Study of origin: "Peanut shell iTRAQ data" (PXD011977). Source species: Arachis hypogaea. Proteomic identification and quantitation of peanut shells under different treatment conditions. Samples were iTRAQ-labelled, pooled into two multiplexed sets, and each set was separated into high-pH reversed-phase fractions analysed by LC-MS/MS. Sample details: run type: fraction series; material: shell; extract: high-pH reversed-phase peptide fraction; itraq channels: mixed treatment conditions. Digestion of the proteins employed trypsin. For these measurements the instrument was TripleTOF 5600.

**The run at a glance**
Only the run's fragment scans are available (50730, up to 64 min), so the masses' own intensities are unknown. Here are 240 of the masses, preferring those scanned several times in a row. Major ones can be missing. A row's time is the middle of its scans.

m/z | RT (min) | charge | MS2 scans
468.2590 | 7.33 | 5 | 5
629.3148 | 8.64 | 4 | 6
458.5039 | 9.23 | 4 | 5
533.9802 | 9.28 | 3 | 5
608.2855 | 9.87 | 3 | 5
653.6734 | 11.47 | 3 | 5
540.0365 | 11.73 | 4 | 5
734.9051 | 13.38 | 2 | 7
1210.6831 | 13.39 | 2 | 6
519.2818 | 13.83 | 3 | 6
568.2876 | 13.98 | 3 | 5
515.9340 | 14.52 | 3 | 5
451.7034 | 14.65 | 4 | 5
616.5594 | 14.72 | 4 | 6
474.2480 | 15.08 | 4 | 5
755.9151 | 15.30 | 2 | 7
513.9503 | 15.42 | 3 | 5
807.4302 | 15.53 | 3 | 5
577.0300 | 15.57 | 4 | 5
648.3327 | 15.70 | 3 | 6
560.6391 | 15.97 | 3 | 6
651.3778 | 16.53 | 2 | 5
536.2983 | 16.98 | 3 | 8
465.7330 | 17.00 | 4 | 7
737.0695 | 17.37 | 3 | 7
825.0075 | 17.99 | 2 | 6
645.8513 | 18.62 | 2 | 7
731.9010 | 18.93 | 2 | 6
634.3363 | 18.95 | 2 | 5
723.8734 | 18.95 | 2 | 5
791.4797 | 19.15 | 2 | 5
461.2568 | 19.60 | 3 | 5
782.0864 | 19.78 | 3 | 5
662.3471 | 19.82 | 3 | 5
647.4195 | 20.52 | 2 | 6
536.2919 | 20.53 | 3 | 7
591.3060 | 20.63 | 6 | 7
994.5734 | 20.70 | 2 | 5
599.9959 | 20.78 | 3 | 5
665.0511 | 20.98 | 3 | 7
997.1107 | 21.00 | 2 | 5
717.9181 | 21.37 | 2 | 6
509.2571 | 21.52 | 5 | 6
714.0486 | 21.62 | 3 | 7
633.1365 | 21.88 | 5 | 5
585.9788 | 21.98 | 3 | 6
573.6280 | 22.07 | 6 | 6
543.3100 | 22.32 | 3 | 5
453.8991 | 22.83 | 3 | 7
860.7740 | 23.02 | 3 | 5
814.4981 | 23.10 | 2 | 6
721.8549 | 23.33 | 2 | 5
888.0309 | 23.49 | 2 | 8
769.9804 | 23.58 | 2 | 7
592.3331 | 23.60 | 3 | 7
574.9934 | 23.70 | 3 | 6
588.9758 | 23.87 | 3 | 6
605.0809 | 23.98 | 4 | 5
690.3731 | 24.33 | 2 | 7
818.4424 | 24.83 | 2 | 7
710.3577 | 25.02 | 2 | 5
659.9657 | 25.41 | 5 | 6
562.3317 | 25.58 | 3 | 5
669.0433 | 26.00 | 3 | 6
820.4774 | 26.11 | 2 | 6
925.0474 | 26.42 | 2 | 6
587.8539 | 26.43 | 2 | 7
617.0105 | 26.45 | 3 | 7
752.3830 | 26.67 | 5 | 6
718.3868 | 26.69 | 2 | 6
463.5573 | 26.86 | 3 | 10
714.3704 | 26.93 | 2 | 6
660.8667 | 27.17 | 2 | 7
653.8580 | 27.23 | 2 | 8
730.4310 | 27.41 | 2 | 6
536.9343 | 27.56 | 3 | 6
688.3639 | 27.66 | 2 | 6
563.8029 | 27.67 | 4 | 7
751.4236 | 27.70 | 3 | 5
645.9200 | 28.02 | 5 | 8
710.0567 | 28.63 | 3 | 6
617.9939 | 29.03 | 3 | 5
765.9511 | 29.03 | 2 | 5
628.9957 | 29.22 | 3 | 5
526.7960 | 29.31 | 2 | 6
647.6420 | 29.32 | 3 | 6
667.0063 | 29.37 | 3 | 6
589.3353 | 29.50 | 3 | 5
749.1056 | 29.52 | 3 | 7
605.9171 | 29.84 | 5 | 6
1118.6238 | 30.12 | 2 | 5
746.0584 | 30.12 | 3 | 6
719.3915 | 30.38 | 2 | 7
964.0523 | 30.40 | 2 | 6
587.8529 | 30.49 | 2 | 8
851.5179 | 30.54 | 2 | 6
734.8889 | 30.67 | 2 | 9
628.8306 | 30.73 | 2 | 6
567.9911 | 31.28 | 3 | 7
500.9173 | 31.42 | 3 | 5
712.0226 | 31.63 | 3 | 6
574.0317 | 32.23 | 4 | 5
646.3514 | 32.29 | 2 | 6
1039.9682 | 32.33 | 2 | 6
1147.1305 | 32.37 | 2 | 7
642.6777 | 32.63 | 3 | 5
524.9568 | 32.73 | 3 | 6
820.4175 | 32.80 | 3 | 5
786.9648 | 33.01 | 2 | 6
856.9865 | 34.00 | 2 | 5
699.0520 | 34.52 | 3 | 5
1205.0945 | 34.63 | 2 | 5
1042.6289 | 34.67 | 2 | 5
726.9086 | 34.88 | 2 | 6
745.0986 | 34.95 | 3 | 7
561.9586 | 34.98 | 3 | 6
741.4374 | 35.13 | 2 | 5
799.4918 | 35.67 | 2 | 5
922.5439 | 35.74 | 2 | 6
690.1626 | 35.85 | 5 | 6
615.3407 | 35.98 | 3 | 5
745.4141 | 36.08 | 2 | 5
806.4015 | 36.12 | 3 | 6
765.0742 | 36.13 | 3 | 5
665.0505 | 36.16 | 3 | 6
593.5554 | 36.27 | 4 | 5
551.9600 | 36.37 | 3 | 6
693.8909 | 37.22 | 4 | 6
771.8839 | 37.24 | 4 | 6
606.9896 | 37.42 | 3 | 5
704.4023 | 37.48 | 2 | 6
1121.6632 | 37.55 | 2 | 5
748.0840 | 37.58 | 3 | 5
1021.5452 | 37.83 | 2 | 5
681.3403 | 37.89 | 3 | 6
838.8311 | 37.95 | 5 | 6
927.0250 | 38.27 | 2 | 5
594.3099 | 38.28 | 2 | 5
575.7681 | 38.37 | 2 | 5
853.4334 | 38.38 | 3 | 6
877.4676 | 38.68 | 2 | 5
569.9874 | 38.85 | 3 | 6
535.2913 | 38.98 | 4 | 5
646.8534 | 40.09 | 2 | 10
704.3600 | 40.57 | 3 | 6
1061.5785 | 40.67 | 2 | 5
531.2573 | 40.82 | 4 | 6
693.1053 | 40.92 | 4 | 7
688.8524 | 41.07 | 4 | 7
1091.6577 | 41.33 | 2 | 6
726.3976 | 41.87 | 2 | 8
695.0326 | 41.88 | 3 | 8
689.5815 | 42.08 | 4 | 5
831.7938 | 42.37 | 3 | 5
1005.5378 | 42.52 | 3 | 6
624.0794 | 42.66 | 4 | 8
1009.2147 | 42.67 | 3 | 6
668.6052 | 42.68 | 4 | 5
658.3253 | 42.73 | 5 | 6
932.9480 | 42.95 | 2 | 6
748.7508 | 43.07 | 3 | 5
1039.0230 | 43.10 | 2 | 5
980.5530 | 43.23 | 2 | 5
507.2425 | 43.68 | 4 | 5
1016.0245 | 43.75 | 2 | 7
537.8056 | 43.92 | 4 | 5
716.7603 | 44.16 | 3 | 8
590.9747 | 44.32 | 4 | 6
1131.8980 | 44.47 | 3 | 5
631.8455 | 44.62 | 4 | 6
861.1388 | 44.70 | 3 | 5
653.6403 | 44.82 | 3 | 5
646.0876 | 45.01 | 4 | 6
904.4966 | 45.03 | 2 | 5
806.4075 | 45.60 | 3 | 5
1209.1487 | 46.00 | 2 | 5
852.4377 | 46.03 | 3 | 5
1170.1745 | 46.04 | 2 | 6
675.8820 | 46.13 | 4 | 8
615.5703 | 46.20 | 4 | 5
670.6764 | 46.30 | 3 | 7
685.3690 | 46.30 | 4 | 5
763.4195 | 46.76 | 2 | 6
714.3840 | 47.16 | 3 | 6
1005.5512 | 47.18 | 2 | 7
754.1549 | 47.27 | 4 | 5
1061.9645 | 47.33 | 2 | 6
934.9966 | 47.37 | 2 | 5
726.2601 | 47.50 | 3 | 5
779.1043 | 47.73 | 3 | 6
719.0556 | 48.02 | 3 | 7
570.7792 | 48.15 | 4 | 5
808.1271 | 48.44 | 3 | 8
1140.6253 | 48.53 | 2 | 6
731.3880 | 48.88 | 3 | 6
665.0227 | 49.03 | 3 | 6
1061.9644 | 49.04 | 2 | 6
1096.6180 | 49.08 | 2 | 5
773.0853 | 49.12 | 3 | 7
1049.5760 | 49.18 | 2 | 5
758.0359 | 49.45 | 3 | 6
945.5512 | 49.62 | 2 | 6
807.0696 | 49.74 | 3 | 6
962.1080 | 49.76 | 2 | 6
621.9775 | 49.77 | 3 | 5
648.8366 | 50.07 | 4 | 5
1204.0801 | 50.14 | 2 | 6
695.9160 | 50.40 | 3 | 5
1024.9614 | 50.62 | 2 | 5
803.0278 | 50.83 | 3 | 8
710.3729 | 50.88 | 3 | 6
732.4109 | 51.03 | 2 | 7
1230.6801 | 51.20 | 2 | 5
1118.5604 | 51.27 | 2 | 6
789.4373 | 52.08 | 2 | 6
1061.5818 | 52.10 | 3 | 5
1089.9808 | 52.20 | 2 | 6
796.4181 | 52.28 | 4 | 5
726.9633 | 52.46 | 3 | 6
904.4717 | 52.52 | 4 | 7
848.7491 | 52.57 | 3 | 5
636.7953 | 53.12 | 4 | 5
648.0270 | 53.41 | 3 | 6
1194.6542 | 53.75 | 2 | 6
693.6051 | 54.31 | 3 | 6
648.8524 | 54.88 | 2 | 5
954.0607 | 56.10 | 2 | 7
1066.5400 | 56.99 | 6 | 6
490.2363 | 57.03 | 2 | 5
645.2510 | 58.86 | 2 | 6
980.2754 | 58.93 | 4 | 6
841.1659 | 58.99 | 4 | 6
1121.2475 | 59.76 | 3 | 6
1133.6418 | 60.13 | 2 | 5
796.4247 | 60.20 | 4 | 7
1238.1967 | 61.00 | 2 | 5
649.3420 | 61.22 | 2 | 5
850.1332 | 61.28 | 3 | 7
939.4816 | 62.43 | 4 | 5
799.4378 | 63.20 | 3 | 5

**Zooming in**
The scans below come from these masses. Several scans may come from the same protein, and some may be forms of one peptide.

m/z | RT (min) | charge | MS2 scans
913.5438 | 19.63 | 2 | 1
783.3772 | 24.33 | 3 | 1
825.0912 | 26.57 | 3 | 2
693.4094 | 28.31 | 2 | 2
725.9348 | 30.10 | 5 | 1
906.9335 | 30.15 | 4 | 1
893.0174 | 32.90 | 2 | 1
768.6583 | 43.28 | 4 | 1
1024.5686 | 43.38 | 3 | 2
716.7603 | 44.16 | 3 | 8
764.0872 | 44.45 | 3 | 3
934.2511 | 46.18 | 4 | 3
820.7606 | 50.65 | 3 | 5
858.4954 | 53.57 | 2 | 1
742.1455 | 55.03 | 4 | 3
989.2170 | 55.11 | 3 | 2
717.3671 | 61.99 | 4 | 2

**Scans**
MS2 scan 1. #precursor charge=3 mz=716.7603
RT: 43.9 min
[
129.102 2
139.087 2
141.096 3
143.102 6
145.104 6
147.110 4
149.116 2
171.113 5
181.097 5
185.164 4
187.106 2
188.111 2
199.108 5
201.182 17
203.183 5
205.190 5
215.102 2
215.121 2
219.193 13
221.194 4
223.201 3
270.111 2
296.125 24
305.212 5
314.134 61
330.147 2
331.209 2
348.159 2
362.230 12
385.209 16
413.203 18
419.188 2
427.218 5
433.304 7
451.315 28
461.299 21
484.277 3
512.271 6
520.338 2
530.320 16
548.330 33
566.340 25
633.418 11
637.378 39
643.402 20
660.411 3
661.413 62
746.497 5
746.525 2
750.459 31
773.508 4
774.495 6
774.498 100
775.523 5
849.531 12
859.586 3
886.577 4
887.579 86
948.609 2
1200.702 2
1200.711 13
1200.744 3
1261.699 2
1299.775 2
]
Possible peptides:
1. (itraq8)-GVSLLLPTDVVIADK(itraq8)	99%
Annotation: 451.315 y1, 566.340 y2, 637.378 y3, 750.459 y4, 849.531 y5, 362.230 b1, 461.299 b2, 548.330 b3, 661.413 b4, 774.498 b5, 887.579 b6, 1200.711 b9, 1299.775 b10, 530.320 b3-H2O, 643.402 b4-H2O, 433.304 a2, 520.338 a3, 633.418 a4, 746.497 a5, 859.586 a6, 171.113 PT-CO internal, 181.097 PT-H2O internal, 187.106 VS internal, 199.108 PT internal, 215.102 DV internal, 314.134 PTD internal, 413.203 PTDV internal, 427.218 LPTD internal, 512.271 PTDVV internal, 305.212 intact tag

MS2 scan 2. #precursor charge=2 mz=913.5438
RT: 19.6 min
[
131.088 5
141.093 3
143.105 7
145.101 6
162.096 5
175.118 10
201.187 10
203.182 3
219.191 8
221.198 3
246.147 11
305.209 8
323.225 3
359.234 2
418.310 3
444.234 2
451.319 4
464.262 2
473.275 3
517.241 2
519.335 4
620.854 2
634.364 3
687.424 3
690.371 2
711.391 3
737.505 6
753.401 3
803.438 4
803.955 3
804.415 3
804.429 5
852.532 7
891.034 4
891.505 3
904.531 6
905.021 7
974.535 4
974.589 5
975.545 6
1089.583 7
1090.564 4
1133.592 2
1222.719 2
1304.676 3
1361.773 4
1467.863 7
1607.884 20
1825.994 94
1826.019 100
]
Possible peptides:
1. (itraq8)-K(itraq8)DTWTINLAR	99%
Annotation: 175.118 y1, 359.234 y3, 473.275 y4, 687.424 y6, 974.535 y8, 1089.583 y9, 737.505 b1, 852.532 b2, 620.854 b5(2+), 1467.863 b7, 1222.719 b5-H2O, 904.531 p-H2O(2+), 905.021 p-NH3(2+), 305.209 intact tag

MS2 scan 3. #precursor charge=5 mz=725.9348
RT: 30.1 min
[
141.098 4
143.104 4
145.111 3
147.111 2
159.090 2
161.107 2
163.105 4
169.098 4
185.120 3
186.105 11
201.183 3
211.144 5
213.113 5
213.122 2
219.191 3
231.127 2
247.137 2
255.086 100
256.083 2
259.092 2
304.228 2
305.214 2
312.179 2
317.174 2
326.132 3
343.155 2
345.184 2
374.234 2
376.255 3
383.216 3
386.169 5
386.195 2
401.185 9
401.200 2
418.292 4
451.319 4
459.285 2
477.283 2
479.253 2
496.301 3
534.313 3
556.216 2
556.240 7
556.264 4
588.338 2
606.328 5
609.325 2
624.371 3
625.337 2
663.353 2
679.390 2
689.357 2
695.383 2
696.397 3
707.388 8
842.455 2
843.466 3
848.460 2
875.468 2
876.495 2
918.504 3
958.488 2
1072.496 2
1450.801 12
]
Possible peptides:
1. (itraq8)-ATETPALPLVNANHEDDDESEDDFAQLAHR at M+1	40%
2. (itraq8)-ATETPALPLVNAN(deam)HEDDDESEDDFAQLAHR	25%
3. (itraq8)-ATETPALPLVN(deam)ANHEDDDESEDDFAQLAHR	25%
Deamidation and a 13C precursor both add about 1 Da.
Annotation for the first candidate: 312.179 y2, 383.216 y3, 496.301 y4, 695.383 y6, 842.455 y7, 479.253 y8(2+), 1072.496 y9, 401.185 y10(3+), 376.255 b1, 606.328 b3, 707.388 b4, 875.468 b6, 459.285 b2-H2O, 588.338 b3-H2O, 679.390 a4, 843.466 y7 13C

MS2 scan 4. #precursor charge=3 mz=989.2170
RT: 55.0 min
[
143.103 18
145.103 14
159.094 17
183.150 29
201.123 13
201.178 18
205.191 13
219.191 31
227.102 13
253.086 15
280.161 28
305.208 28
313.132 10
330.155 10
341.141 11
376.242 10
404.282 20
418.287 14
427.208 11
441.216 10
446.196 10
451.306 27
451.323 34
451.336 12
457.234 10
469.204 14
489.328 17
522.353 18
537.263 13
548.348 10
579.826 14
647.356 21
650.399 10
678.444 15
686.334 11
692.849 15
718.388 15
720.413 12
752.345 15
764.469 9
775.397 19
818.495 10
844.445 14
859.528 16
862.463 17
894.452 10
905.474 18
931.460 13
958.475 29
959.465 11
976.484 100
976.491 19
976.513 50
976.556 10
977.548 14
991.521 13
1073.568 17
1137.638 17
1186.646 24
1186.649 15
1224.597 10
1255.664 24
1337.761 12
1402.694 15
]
Possible peptides:
1. (itraq8)-VENAGSNPISEILLSFPENQAK(itraq8)	99%
Annotation: 451.323 y1, 522.353 y2, 764.469 y4, 1137.638 y7, 1337.761 y9, 404.282 b1, 647.356 b3, 862.463 b6, 976.491 b7, 1073.568 b8, 1186.646 b9, 1402.694 b11, 844.445 b6-H2O, 958.475 b7-H2O, 959.465 b7-NH3, 1255.664 b10-H2O, 469.204 PENQ internal

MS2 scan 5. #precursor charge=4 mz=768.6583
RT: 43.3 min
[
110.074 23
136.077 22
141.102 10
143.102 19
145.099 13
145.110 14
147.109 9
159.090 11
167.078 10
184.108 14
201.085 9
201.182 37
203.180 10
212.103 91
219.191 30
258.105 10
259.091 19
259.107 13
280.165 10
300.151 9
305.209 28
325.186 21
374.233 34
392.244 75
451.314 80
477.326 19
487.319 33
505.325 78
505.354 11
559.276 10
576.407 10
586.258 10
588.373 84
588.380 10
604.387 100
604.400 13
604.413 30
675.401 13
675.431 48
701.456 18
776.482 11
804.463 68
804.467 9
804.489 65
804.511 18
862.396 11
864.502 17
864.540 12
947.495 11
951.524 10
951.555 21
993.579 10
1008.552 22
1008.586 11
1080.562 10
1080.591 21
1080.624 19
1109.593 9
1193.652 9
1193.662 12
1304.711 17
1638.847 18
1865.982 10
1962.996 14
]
Possible peptides:
1. (itraq8)-SIVAEFGTPNISTEQLSEYIHK(itraq8)	99%
Annotation: 451.314 y1, 588.380 y2, 701.456 y3, 864.540 y4, 993.579 y5, 1080.591 y6, 1193.662 y7, 1638.847 y11, 1865.982 y13, 1962.996 y14, 392.244 b1, 505.325 b2, 604.400 b3, 675.431 b4, 804.467 b5, 951.555 b6, 1008.552 b7, 1109.593 b8, 1304.711 y8-NH3, 487.319 b2-H2O, 477.326 a2, 576.407 a3, 300.151 VAE internal, 325.186 PNI internal, 110.074 immonium H, 136.077 immonium Y, 305.209 intact tag

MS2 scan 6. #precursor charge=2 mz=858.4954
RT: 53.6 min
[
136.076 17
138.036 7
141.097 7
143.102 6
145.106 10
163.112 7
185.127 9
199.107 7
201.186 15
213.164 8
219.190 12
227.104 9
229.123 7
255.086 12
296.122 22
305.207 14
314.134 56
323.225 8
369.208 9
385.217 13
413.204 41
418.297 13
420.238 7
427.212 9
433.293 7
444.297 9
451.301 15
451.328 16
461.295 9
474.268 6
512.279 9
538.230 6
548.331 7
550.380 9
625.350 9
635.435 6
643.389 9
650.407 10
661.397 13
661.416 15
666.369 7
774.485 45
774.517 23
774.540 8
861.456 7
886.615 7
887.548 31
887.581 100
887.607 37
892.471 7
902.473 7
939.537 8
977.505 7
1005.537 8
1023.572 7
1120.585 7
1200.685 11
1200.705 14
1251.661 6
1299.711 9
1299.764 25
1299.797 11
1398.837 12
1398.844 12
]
Relative to scan 1, the neutral mass is about 432.28 Da lighter. Shared peaks include scan 1's b2, b3, b4, b6, b9 and b10.
Possible peptides:
1. (itraq8)-GVSLLLPTDVVIAD	99%
Annotation: 461.295 b2, 548.331 b3, 661.416 b4, 887.581 b6, 1200.705 b9, 1299.764 b10, 1398.844 b11, 296.122 PTD-H2O internal, 314.134 PTD internal, 413.204 PTDV internal, 625.350 PTDVVI internal

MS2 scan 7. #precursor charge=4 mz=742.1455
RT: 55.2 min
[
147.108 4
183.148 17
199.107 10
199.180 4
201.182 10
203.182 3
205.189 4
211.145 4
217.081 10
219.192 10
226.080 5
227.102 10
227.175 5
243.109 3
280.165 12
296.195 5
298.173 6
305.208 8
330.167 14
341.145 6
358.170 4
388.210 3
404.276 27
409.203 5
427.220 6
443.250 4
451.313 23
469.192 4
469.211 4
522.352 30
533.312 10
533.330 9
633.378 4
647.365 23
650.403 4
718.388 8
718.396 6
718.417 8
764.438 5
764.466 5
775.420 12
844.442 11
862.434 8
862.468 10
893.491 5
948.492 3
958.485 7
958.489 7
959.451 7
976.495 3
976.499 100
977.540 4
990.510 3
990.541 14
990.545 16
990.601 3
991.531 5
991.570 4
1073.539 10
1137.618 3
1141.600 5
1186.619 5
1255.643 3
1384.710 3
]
The same neutral mass as scan 4, at another charge and at about the same time. The peaks in common include that scan's b3, b6, b7, b9, y1, y2, y4 and y7.
Possible peptides:
1. (itraq8)-VENAGSNPISEILLSFPENQAK(itraq8)	99%
Annotation: 451.313 y1, 522.352 y2, 650.403 y3, 764.466 y4, 893.491 y5, 990.545 y6, 1137.618 y7, 404.276 b1, 533.330 b2, 647.365 b3, 718.396 b4, 775.420 b5, 862.468 b6, 976.499 b7, 1073.539 b8, 1186.619 b9, 633.378 y3-NH3, 844.442 b6-H2O, 958.489 b7-H2O, 959.451 b7-NH3, 1255.643 b10-H2O, 1384.710 b11-H2O, 183.148 PI-CO internal, 199.107 PE-CO internal, 199.180 IL-CO internal, 211.145 PI internal, 217.081 SE internal, 227.102 PE internal, 227.175 IL internal, 243.109 NQ internal, 280.165 PIS-H2O internal, 298.173 PIS internal, 341.145 PEN internal, 443.250 ISEI internal, 305.208 intact tag

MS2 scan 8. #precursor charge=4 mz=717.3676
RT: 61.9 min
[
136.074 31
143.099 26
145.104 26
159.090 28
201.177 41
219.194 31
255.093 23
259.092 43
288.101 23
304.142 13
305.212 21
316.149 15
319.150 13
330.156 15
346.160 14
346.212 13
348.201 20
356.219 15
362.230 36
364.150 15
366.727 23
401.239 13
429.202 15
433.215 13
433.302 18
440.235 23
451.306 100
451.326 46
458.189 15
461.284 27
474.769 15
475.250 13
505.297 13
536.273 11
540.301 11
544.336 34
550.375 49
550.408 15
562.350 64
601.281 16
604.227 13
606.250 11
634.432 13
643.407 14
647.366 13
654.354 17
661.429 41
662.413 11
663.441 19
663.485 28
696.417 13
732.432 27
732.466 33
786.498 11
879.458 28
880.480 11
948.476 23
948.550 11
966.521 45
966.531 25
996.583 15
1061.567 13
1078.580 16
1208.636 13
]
Possible peptides:
1. (itraq8)-GVTVAM(ox)SLEEAYEAVDSMLVK(itraq8)	90%
Annotation: 451.326 y1, 663.485 y3, 996.583 y6, 362.230 b1, 562.350 b3, 661.429 b4, 732.466 b5, 966.521 b7, 1208.636 b9, 544.336 b3-H2O, 643.407 b4-H2O, 433.302 a2, 364.150 EAY internal, 136.074 immonium Y, 305.212 intact tag

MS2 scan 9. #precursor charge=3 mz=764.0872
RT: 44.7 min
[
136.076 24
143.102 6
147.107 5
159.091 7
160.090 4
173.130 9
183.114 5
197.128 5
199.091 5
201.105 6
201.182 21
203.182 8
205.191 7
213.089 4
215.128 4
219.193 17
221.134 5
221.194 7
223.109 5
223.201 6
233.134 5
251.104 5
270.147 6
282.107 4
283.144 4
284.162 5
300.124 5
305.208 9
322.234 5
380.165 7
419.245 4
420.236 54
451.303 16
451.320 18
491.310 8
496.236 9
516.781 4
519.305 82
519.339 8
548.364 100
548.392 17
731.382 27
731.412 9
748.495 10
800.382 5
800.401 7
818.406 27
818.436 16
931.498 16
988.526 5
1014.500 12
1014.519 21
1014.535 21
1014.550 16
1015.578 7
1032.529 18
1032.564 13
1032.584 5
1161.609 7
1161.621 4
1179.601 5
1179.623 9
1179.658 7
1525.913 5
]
Possible peptides:
1. (itraq8)-DVPDSLTFYSLSLPK(itraq8)	99%
Annotation: 451.320 y1, 548.364 y2, 748.495 y4, 420.236 b1, 519.305 b2, 731.382 b4, 818.406 b5, 931.498 b6, 1032.564 b7, 1179.623 b8, 800.401 b5-H2O, 1014.535 b7-H2O, 1161.609 b8-H2O, 491.310 a2, 197.128 VP internal, 136.076 immonium Y

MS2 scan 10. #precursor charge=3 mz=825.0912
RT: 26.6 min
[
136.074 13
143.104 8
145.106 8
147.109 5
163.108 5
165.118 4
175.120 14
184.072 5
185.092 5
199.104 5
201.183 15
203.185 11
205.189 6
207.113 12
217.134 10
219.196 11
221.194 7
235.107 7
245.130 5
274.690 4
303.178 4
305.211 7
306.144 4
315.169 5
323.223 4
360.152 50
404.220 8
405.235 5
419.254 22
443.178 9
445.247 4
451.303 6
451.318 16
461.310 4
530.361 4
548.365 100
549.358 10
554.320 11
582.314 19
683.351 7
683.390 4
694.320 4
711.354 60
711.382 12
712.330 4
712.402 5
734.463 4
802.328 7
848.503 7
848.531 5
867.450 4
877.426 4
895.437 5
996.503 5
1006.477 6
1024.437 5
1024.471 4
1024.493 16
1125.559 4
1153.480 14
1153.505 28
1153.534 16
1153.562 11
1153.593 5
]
Possible peptides:
1. (itraq8)-NYEPSEEPFDINSVPK(itraq8)	99%
Annotation: 451.318 y1, 548.365 y2, 274.690 y2(2+), 734.463 y4, 848.503 y5, 419.254 b1, 582.314 b2, 711.354 b3, 895.437 b5, 1024.493 b6, 1153.534 b7, 694.320 b3-NH3, 877.426 b5-H2O, 1006.477 b6-H2O, 554.320 a2, 683.351 a3, 867.450 a5, 185.092 PS internal, 360.152 PFD internal, 136.074 immonium Y, 305.211 intact tag

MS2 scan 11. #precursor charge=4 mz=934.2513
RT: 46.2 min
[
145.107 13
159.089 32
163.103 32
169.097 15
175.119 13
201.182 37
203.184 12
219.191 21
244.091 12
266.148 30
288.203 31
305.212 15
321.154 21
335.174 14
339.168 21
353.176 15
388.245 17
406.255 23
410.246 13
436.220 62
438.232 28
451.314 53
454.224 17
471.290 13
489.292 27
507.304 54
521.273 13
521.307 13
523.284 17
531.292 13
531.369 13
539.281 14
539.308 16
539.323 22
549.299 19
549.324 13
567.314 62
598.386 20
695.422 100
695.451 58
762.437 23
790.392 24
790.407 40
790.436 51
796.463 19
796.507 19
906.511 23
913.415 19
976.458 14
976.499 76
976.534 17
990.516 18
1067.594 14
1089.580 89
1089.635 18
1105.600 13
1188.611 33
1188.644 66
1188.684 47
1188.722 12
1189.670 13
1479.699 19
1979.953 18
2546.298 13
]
Possible peptides:
1. (itraq8)-TTPGEWLVPPASTLPPGSVTMNEAAETPFK(itraq8)	90%
Annotation: 451.314 y1, 598.386 y2, 695.422 y3, 1067.594 y7, 1979.953 y16, 990.516 y16(2+), 2546.298 y22, 406.255 b1, 507.304 b2, 790.436 b5, 976.499 b6, 1089.580 b7, 1188.644 b8, 489.292 b2-H2O, 266.148 PPA internal, 438.232 PPGSV internal, 454.224 PPAST internal, 539.281 PPGSVT internal, 567.314 PPASTL internal, 159.089 immonium W, 305.212 intact tag

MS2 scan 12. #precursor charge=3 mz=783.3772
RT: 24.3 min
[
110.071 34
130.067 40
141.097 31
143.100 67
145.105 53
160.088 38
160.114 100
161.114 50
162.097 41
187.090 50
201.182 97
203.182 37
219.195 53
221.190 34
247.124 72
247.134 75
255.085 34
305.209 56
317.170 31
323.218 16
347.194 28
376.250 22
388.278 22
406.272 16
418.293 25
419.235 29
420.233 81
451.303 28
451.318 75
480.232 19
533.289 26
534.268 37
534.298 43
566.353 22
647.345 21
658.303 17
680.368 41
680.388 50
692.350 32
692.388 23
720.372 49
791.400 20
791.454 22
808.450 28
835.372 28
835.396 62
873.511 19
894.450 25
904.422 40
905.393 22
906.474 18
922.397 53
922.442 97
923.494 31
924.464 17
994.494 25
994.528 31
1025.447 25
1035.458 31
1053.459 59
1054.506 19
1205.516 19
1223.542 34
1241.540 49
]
Possible peptides:
1. (itraq8)-DNWDSMTSLADQNDK(itraq8)	99%
Annotation: 451.318 y1, 566.353 y2, 680.388 y3, 808.450 y4, 994.494 y6, 420.233 b1, 720.372 b3, 835.396 b4, 1053.459 b6, 1241.540 b8, 904.422 b5-H2O, 905.393 b5-NH3, 1035.458 b6-H2O, 1223.542 b8-H2O

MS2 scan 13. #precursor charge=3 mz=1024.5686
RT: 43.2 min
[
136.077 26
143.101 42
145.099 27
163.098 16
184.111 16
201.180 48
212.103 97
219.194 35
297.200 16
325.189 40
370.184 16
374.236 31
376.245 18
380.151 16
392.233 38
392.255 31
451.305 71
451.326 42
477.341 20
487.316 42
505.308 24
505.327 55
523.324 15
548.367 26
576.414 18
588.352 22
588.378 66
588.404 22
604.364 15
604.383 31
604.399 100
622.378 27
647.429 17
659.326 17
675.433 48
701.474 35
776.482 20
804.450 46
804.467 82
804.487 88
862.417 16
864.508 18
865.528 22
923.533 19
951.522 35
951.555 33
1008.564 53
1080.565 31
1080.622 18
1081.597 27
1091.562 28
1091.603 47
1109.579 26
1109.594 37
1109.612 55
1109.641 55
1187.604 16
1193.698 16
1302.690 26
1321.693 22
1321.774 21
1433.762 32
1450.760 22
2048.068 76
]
The same neutral mass as scan 5, at another charge and at about the same time. Recurring here: that scan's b2, b3, b4, b5, b6, b7, b8 and y2.
Possible peptides:
1. (itraq8)-SIVAEFGTPNISTEQLSEYIHK(itraq8)	99%
Annotation: 451.326 y1, 588.378 y2, 701.474 y3, 864.508 y4, 1193.698 y7, 1450.760 y9, 505.327 b2, 604.399 b3, 675.433 b4, 804.467 b5, 951.555 b6, 1008.564 b7, 1109.612 b8, 1433.762 y9-NH3, 487.316 b2-H2O, 1091.603 b8-H2O, 1302.690 b10-H2O, 477.341 a2, 776.482 a5, 325.189 PNI internal, 136.077 immonium Y

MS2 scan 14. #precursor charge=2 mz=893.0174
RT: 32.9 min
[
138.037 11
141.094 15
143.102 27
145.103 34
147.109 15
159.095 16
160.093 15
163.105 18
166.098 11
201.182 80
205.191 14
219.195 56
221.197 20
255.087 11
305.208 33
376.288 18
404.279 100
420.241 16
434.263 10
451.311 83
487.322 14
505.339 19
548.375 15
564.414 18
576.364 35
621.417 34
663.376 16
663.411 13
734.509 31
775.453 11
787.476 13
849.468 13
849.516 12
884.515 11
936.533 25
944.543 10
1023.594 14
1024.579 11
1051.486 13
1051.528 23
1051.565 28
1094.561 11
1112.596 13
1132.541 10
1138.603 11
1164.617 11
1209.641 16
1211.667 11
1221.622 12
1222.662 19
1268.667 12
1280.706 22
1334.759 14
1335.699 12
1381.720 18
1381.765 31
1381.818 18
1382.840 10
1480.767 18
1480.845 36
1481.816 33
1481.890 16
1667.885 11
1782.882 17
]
Possible peptides:
1. (itraq8)-VTASWSDLGLK(itraq8)	99%
Annotation: 451.311 y1, 621.417 y3, 734.509 y4, 849.516 y5, 1280.706 y9, 1381.765 y10, 404.279 b1, 576.364 b3, 663.411 b4, 849.468 b5, 1051.528 b7, 1164.617 b8, 1221.622 b9, 487.322 b2-H2O, 376.288 a1, 548.375 a3, 884.515 p-NH3(2+), 305.208 intact tag

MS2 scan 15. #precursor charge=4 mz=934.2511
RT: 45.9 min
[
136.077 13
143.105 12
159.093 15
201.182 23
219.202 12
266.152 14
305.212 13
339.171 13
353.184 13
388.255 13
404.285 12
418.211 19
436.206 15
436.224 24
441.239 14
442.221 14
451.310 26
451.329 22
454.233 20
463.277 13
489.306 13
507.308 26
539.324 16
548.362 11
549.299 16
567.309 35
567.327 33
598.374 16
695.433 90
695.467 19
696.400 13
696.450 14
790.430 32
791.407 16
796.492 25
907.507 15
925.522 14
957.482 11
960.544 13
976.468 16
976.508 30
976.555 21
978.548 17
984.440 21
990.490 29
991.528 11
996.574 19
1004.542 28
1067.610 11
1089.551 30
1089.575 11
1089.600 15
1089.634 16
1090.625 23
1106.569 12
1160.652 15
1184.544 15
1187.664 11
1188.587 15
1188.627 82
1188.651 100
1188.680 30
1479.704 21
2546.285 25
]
The same precursor as scan 11 and at about the same time. The peaks in common include scan 11's b5, b6, b7, b8, y1, y3, y7 and y22.
Possible peptides:
1. (itraq8)-TTPGEWLVPPASTLPPGSVTMNEAAETPFK(itraq8)	90%
Annotation: 451.310 y1, 695.433 y3, 796.492 y4, 925.522 y5, 463.277 y5(2+), 996.574 y6, 1067.610 y7, 990.490 y16(2+), 2546.285 y22, 507.308 b2, 790.430 b5, 976.508 b6, 1089.600 b7, 1188.651 b8, 907.507 y5-H2O, 978.548 y6-H2O, 489.306 b2-H2O, 266.152 PPA internal, 353.184 PPAS internal, 454.233 PPAST internal, 159.093 immonium W, 305.212 intact tag

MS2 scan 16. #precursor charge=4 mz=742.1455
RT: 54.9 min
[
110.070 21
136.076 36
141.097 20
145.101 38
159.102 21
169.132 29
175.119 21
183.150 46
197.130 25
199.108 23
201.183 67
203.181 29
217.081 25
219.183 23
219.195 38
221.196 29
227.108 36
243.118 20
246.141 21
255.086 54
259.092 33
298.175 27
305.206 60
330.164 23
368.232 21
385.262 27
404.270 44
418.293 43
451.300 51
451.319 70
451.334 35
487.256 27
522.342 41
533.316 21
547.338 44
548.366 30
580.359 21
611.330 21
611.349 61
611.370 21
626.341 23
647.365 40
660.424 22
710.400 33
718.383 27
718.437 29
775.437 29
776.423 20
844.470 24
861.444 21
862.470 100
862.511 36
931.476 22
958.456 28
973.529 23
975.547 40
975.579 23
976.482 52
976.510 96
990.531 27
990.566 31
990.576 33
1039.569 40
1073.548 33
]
The same precursor as scan 7 and at about the same time. The peaks in common include that scan's b3, b5, b6, b7, b8, y1 and y6.
Possible peptides:
1. (itraq8)-VENAGSNPISEILLSFPENQAK(itraq8)	90%
Annotation: 451.319 y1, 990.566 y6, 533.316 b2, 647.365 b3, 775.437 b5, 862.470 b6, 976.510 b7, 1073.548 b8, 973.529 y6-NH3

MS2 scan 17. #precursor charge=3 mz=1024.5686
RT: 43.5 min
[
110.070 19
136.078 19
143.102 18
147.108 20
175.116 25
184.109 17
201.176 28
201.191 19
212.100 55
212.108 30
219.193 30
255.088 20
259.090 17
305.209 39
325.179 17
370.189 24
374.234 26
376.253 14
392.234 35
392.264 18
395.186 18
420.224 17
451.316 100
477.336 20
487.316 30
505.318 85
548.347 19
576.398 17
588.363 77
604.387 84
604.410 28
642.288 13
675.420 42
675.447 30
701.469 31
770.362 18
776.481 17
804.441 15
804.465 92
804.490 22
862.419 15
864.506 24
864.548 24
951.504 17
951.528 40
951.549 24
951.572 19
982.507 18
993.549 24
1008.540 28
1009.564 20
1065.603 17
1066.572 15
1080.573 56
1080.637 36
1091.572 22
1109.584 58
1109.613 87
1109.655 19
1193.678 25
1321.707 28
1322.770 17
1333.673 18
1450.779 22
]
Same precursor as scan 13 and at about the same time. Recurring here: scan 13's b4, b5, b6, b8, y1, y3, y7 and y9.
Possible peptides:
1. (itraq8)-SIVAEFGTPNISTEQLSEYIHK(itraq8)	90%
Annotation: 451.316 y1, 701.469 y3, 993.549 y5, 1193.678 y7, 1450.779 y9, 604.387 b3, 675.447 b4, 804.465 b5, 951.549 b6, 1109.613 b8, 487.316 b2-H2O, 477.336 a2, 576.398 a3, 776.481 a5, 110.070 immonium H, 136.078 immonium Y, 305.209 intact tag

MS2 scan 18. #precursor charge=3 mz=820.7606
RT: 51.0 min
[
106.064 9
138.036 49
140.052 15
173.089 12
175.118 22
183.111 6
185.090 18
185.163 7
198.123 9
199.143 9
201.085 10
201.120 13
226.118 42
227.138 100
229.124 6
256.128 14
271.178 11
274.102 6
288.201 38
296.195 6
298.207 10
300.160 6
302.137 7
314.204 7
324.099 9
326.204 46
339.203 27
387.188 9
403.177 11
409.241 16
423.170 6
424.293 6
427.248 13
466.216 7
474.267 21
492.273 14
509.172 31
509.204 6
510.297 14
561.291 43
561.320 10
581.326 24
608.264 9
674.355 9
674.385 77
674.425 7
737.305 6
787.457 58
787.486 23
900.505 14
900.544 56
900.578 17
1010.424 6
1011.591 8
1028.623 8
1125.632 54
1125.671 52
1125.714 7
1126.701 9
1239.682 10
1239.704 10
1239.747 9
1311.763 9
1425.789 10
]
Possible peptides: unknown

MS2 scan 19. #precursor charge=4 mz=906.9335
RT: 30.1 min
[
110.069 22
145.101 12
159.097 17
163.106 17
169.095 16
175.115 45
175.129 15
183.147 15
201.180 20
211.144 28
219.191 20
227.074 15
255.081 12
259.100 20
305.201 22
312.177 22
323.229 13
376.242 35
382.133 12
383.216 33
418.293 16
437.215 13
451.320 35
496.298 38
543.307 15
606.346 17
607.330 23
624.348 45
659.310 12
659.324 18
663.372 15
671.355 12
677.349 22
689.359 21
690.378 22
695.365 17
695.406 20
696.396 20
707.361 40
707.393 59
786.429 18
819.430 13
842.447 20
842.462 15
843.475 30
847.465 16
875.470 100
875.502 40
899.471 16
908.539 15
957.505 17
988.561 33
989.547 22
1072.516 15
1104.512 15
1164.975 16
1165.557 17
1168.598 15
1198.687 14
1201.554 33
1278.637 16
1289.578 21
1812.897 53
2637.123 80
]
Possible peptides:
1. (itraq8)-ATETPALPLVNANHEDDDESEDDFAQLAHR	90%
Annotation: 312.177 y2, 383.216 y3, 496.298 y4, 624.348 y5, 695.406 y6, 842.462 y7, 957.505 y8, 1072.516 y9, 1201.554 y10, 2637.123 y23, 606.346 b3, 707.393 b4, 875.470 b6, 988.561 b7, 1198.687 b9, 607.330 y5-NH3, 786.429 b5-H2O, 382.133 HED internal, 110.069 immonium H

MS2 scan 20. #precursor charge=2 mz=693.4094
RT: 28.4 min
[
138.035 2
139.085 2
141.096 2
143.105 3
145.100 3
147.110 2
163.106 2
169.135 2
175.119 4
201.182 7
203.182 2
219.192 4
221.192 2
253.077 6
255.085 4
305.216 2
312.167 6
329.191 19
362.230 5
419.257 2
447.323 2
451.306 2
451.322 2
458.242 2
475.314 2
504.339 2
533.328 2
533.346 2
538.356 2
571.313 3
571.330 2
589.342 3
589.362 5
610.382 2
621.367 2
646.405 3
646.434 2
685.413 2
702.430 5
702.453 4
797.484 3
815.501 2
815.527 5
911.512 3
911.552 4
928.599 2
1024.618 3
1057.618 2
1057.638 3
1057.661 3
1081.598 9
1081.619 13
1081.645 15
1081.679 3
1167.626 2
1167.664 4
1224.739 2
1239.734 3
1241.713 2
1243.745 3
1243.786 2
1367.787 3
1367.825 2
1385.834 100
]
Possible peptides:
1. (itraq8)-GLNLIIEPGR	99%
Annotation: 175.119 y1, 329.191 y3, 458.242 y4, 571.313 y5, 797.484 y7, 1024.618 y9, 362.230 b1, 475.314 b2, 589.362 b3, 702.453 b4, 815.527 b5, 928.599 b6, 1057.661 b7, 312.167 y3-NH3, 685.413 b4-NH3, 447.323 a2, 1385.834 p

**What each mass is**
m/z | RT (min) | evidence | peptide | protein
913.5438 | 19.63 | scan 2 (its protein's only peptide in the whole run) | (itraq8)-K(itraq8)DTWTINLAR | Leucine-rich repeat-containing N-terminal plant-type domain-containing protein (A0A444ZT34) (rests on one peptide)
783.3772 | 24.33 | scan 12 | (itraq8)-DNWDSMTSLADQNDK(itraq8) | Alpha-galactosidase (A0A445D468)
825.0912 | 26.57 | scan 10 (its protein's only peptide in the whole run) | (itraq8)-NYEPSEEPFDINSVPK(itraq8) | Coatomer subunit gamma (A0A445E3K4) (rests on one peptide)
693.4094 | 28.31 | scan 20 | (itraq8)-GLNLIIEPGR | diaminopimelate decarboxylase (A0A444X8L1)
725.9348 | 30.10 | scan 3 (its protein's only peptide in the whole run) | (itraq8)-ATETPALPLVNANHEDDDESEDDFAQLAHR at M+1 (uncertain) | TOM1-like protein (A0A445BSX0) (rests on one peptide)
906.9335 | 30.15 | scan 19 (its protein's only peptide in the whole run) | (itraq8)-ATETPALPLVNANHEDDDESEDDFAQLAHR | TOM1-like protein (A0A445BSX0) (rests on one peptide)
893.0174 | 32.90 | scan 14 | (itraq8)-VTASWSDLGLK(itraq8) | Alpha-galactosidase (A0A445D468)
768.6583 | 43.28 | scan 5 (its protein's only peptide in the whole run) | (itraq8)-SIVAEFGTPNISTEQLSEYIHK(itraq8) | Citrate synthase (A0A444Y174) (rests on one peptide)
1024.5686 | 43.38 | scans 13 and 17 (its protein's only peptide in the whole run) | (itraq8)-SIVAEFGTPNISTEQLSEYIHK(itraq8) | Citrate synthase (A0A444Y174) (rests on one peptide)
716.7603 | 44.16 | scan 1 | (itraq8)-GVSLLLPTDVVIADK(itraq8) | Phosphoglycerate kinase (A0A444Y0J8)
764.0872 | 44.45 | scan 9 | (itraq8)-DVPDSLTFYSLSLPK(itraq8) | Dolichyl-diphosphooligosaccharide--protein glycosyltransferase subunit 1 (A0A445CDB6)
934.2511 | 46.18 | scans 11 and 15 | (itraq8)-TTPGEWLVPPASTLPPGSVTMNEAAETPFK(itraq8) | Uncharacterized protein (A0A444ZVR5)
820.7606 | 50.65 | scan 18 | unknown | -
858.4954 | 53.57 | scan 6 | (itraq8)-GVSLLLPTDVVIAD | Phosphoglycerate kinase (A0A444Y0J8)
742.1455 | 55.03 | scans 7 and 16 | (itraq8)-VENAGSNPISEILLSFPENQAK(itraq8) | Dolichyl-diphosphooligosaccharide--protein glycosyltransferase subunit 1 (A0A445CDB6)
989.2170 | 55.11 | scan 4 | (itraq8)-VENAGSNPISEILLSFPENQAK(itraq8) | Dolichyl-diphosphooligosaccharide--protein glycosyltransferase subunit 1 (A0A445CDB6)
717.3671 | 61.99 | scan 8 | (itraq8)-GVTVAM(ox)SLEEAYEAVDSMLVK(itraq8) | Phosphoribosylamine--glycine ligase (A0A445E7J0)

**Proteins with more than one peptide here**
- Scans 1 and 6: 2 peptides of Phosphoglycerate kinase (Ahy_B08g090732, A0A444Y0J8). These scans cover residues 262-276 of its 428 residues.
- Scans 4, 7, 9 and 16: 2 peptides of Dolichyl-diphosphooligosaccharide--protein glycosyltransferase subunit 1 (Ahy_A07g034914, A0A445CDB6). These scans cover residues 51-72 and 105-119 of its 627 residues.
- Scans 12 and 14: 2 peptides of Alpha-galactosidase (Ahy_A05g023683, A0A445D468). These scans cover residues 277-291 and 379-389 of its 429 residues.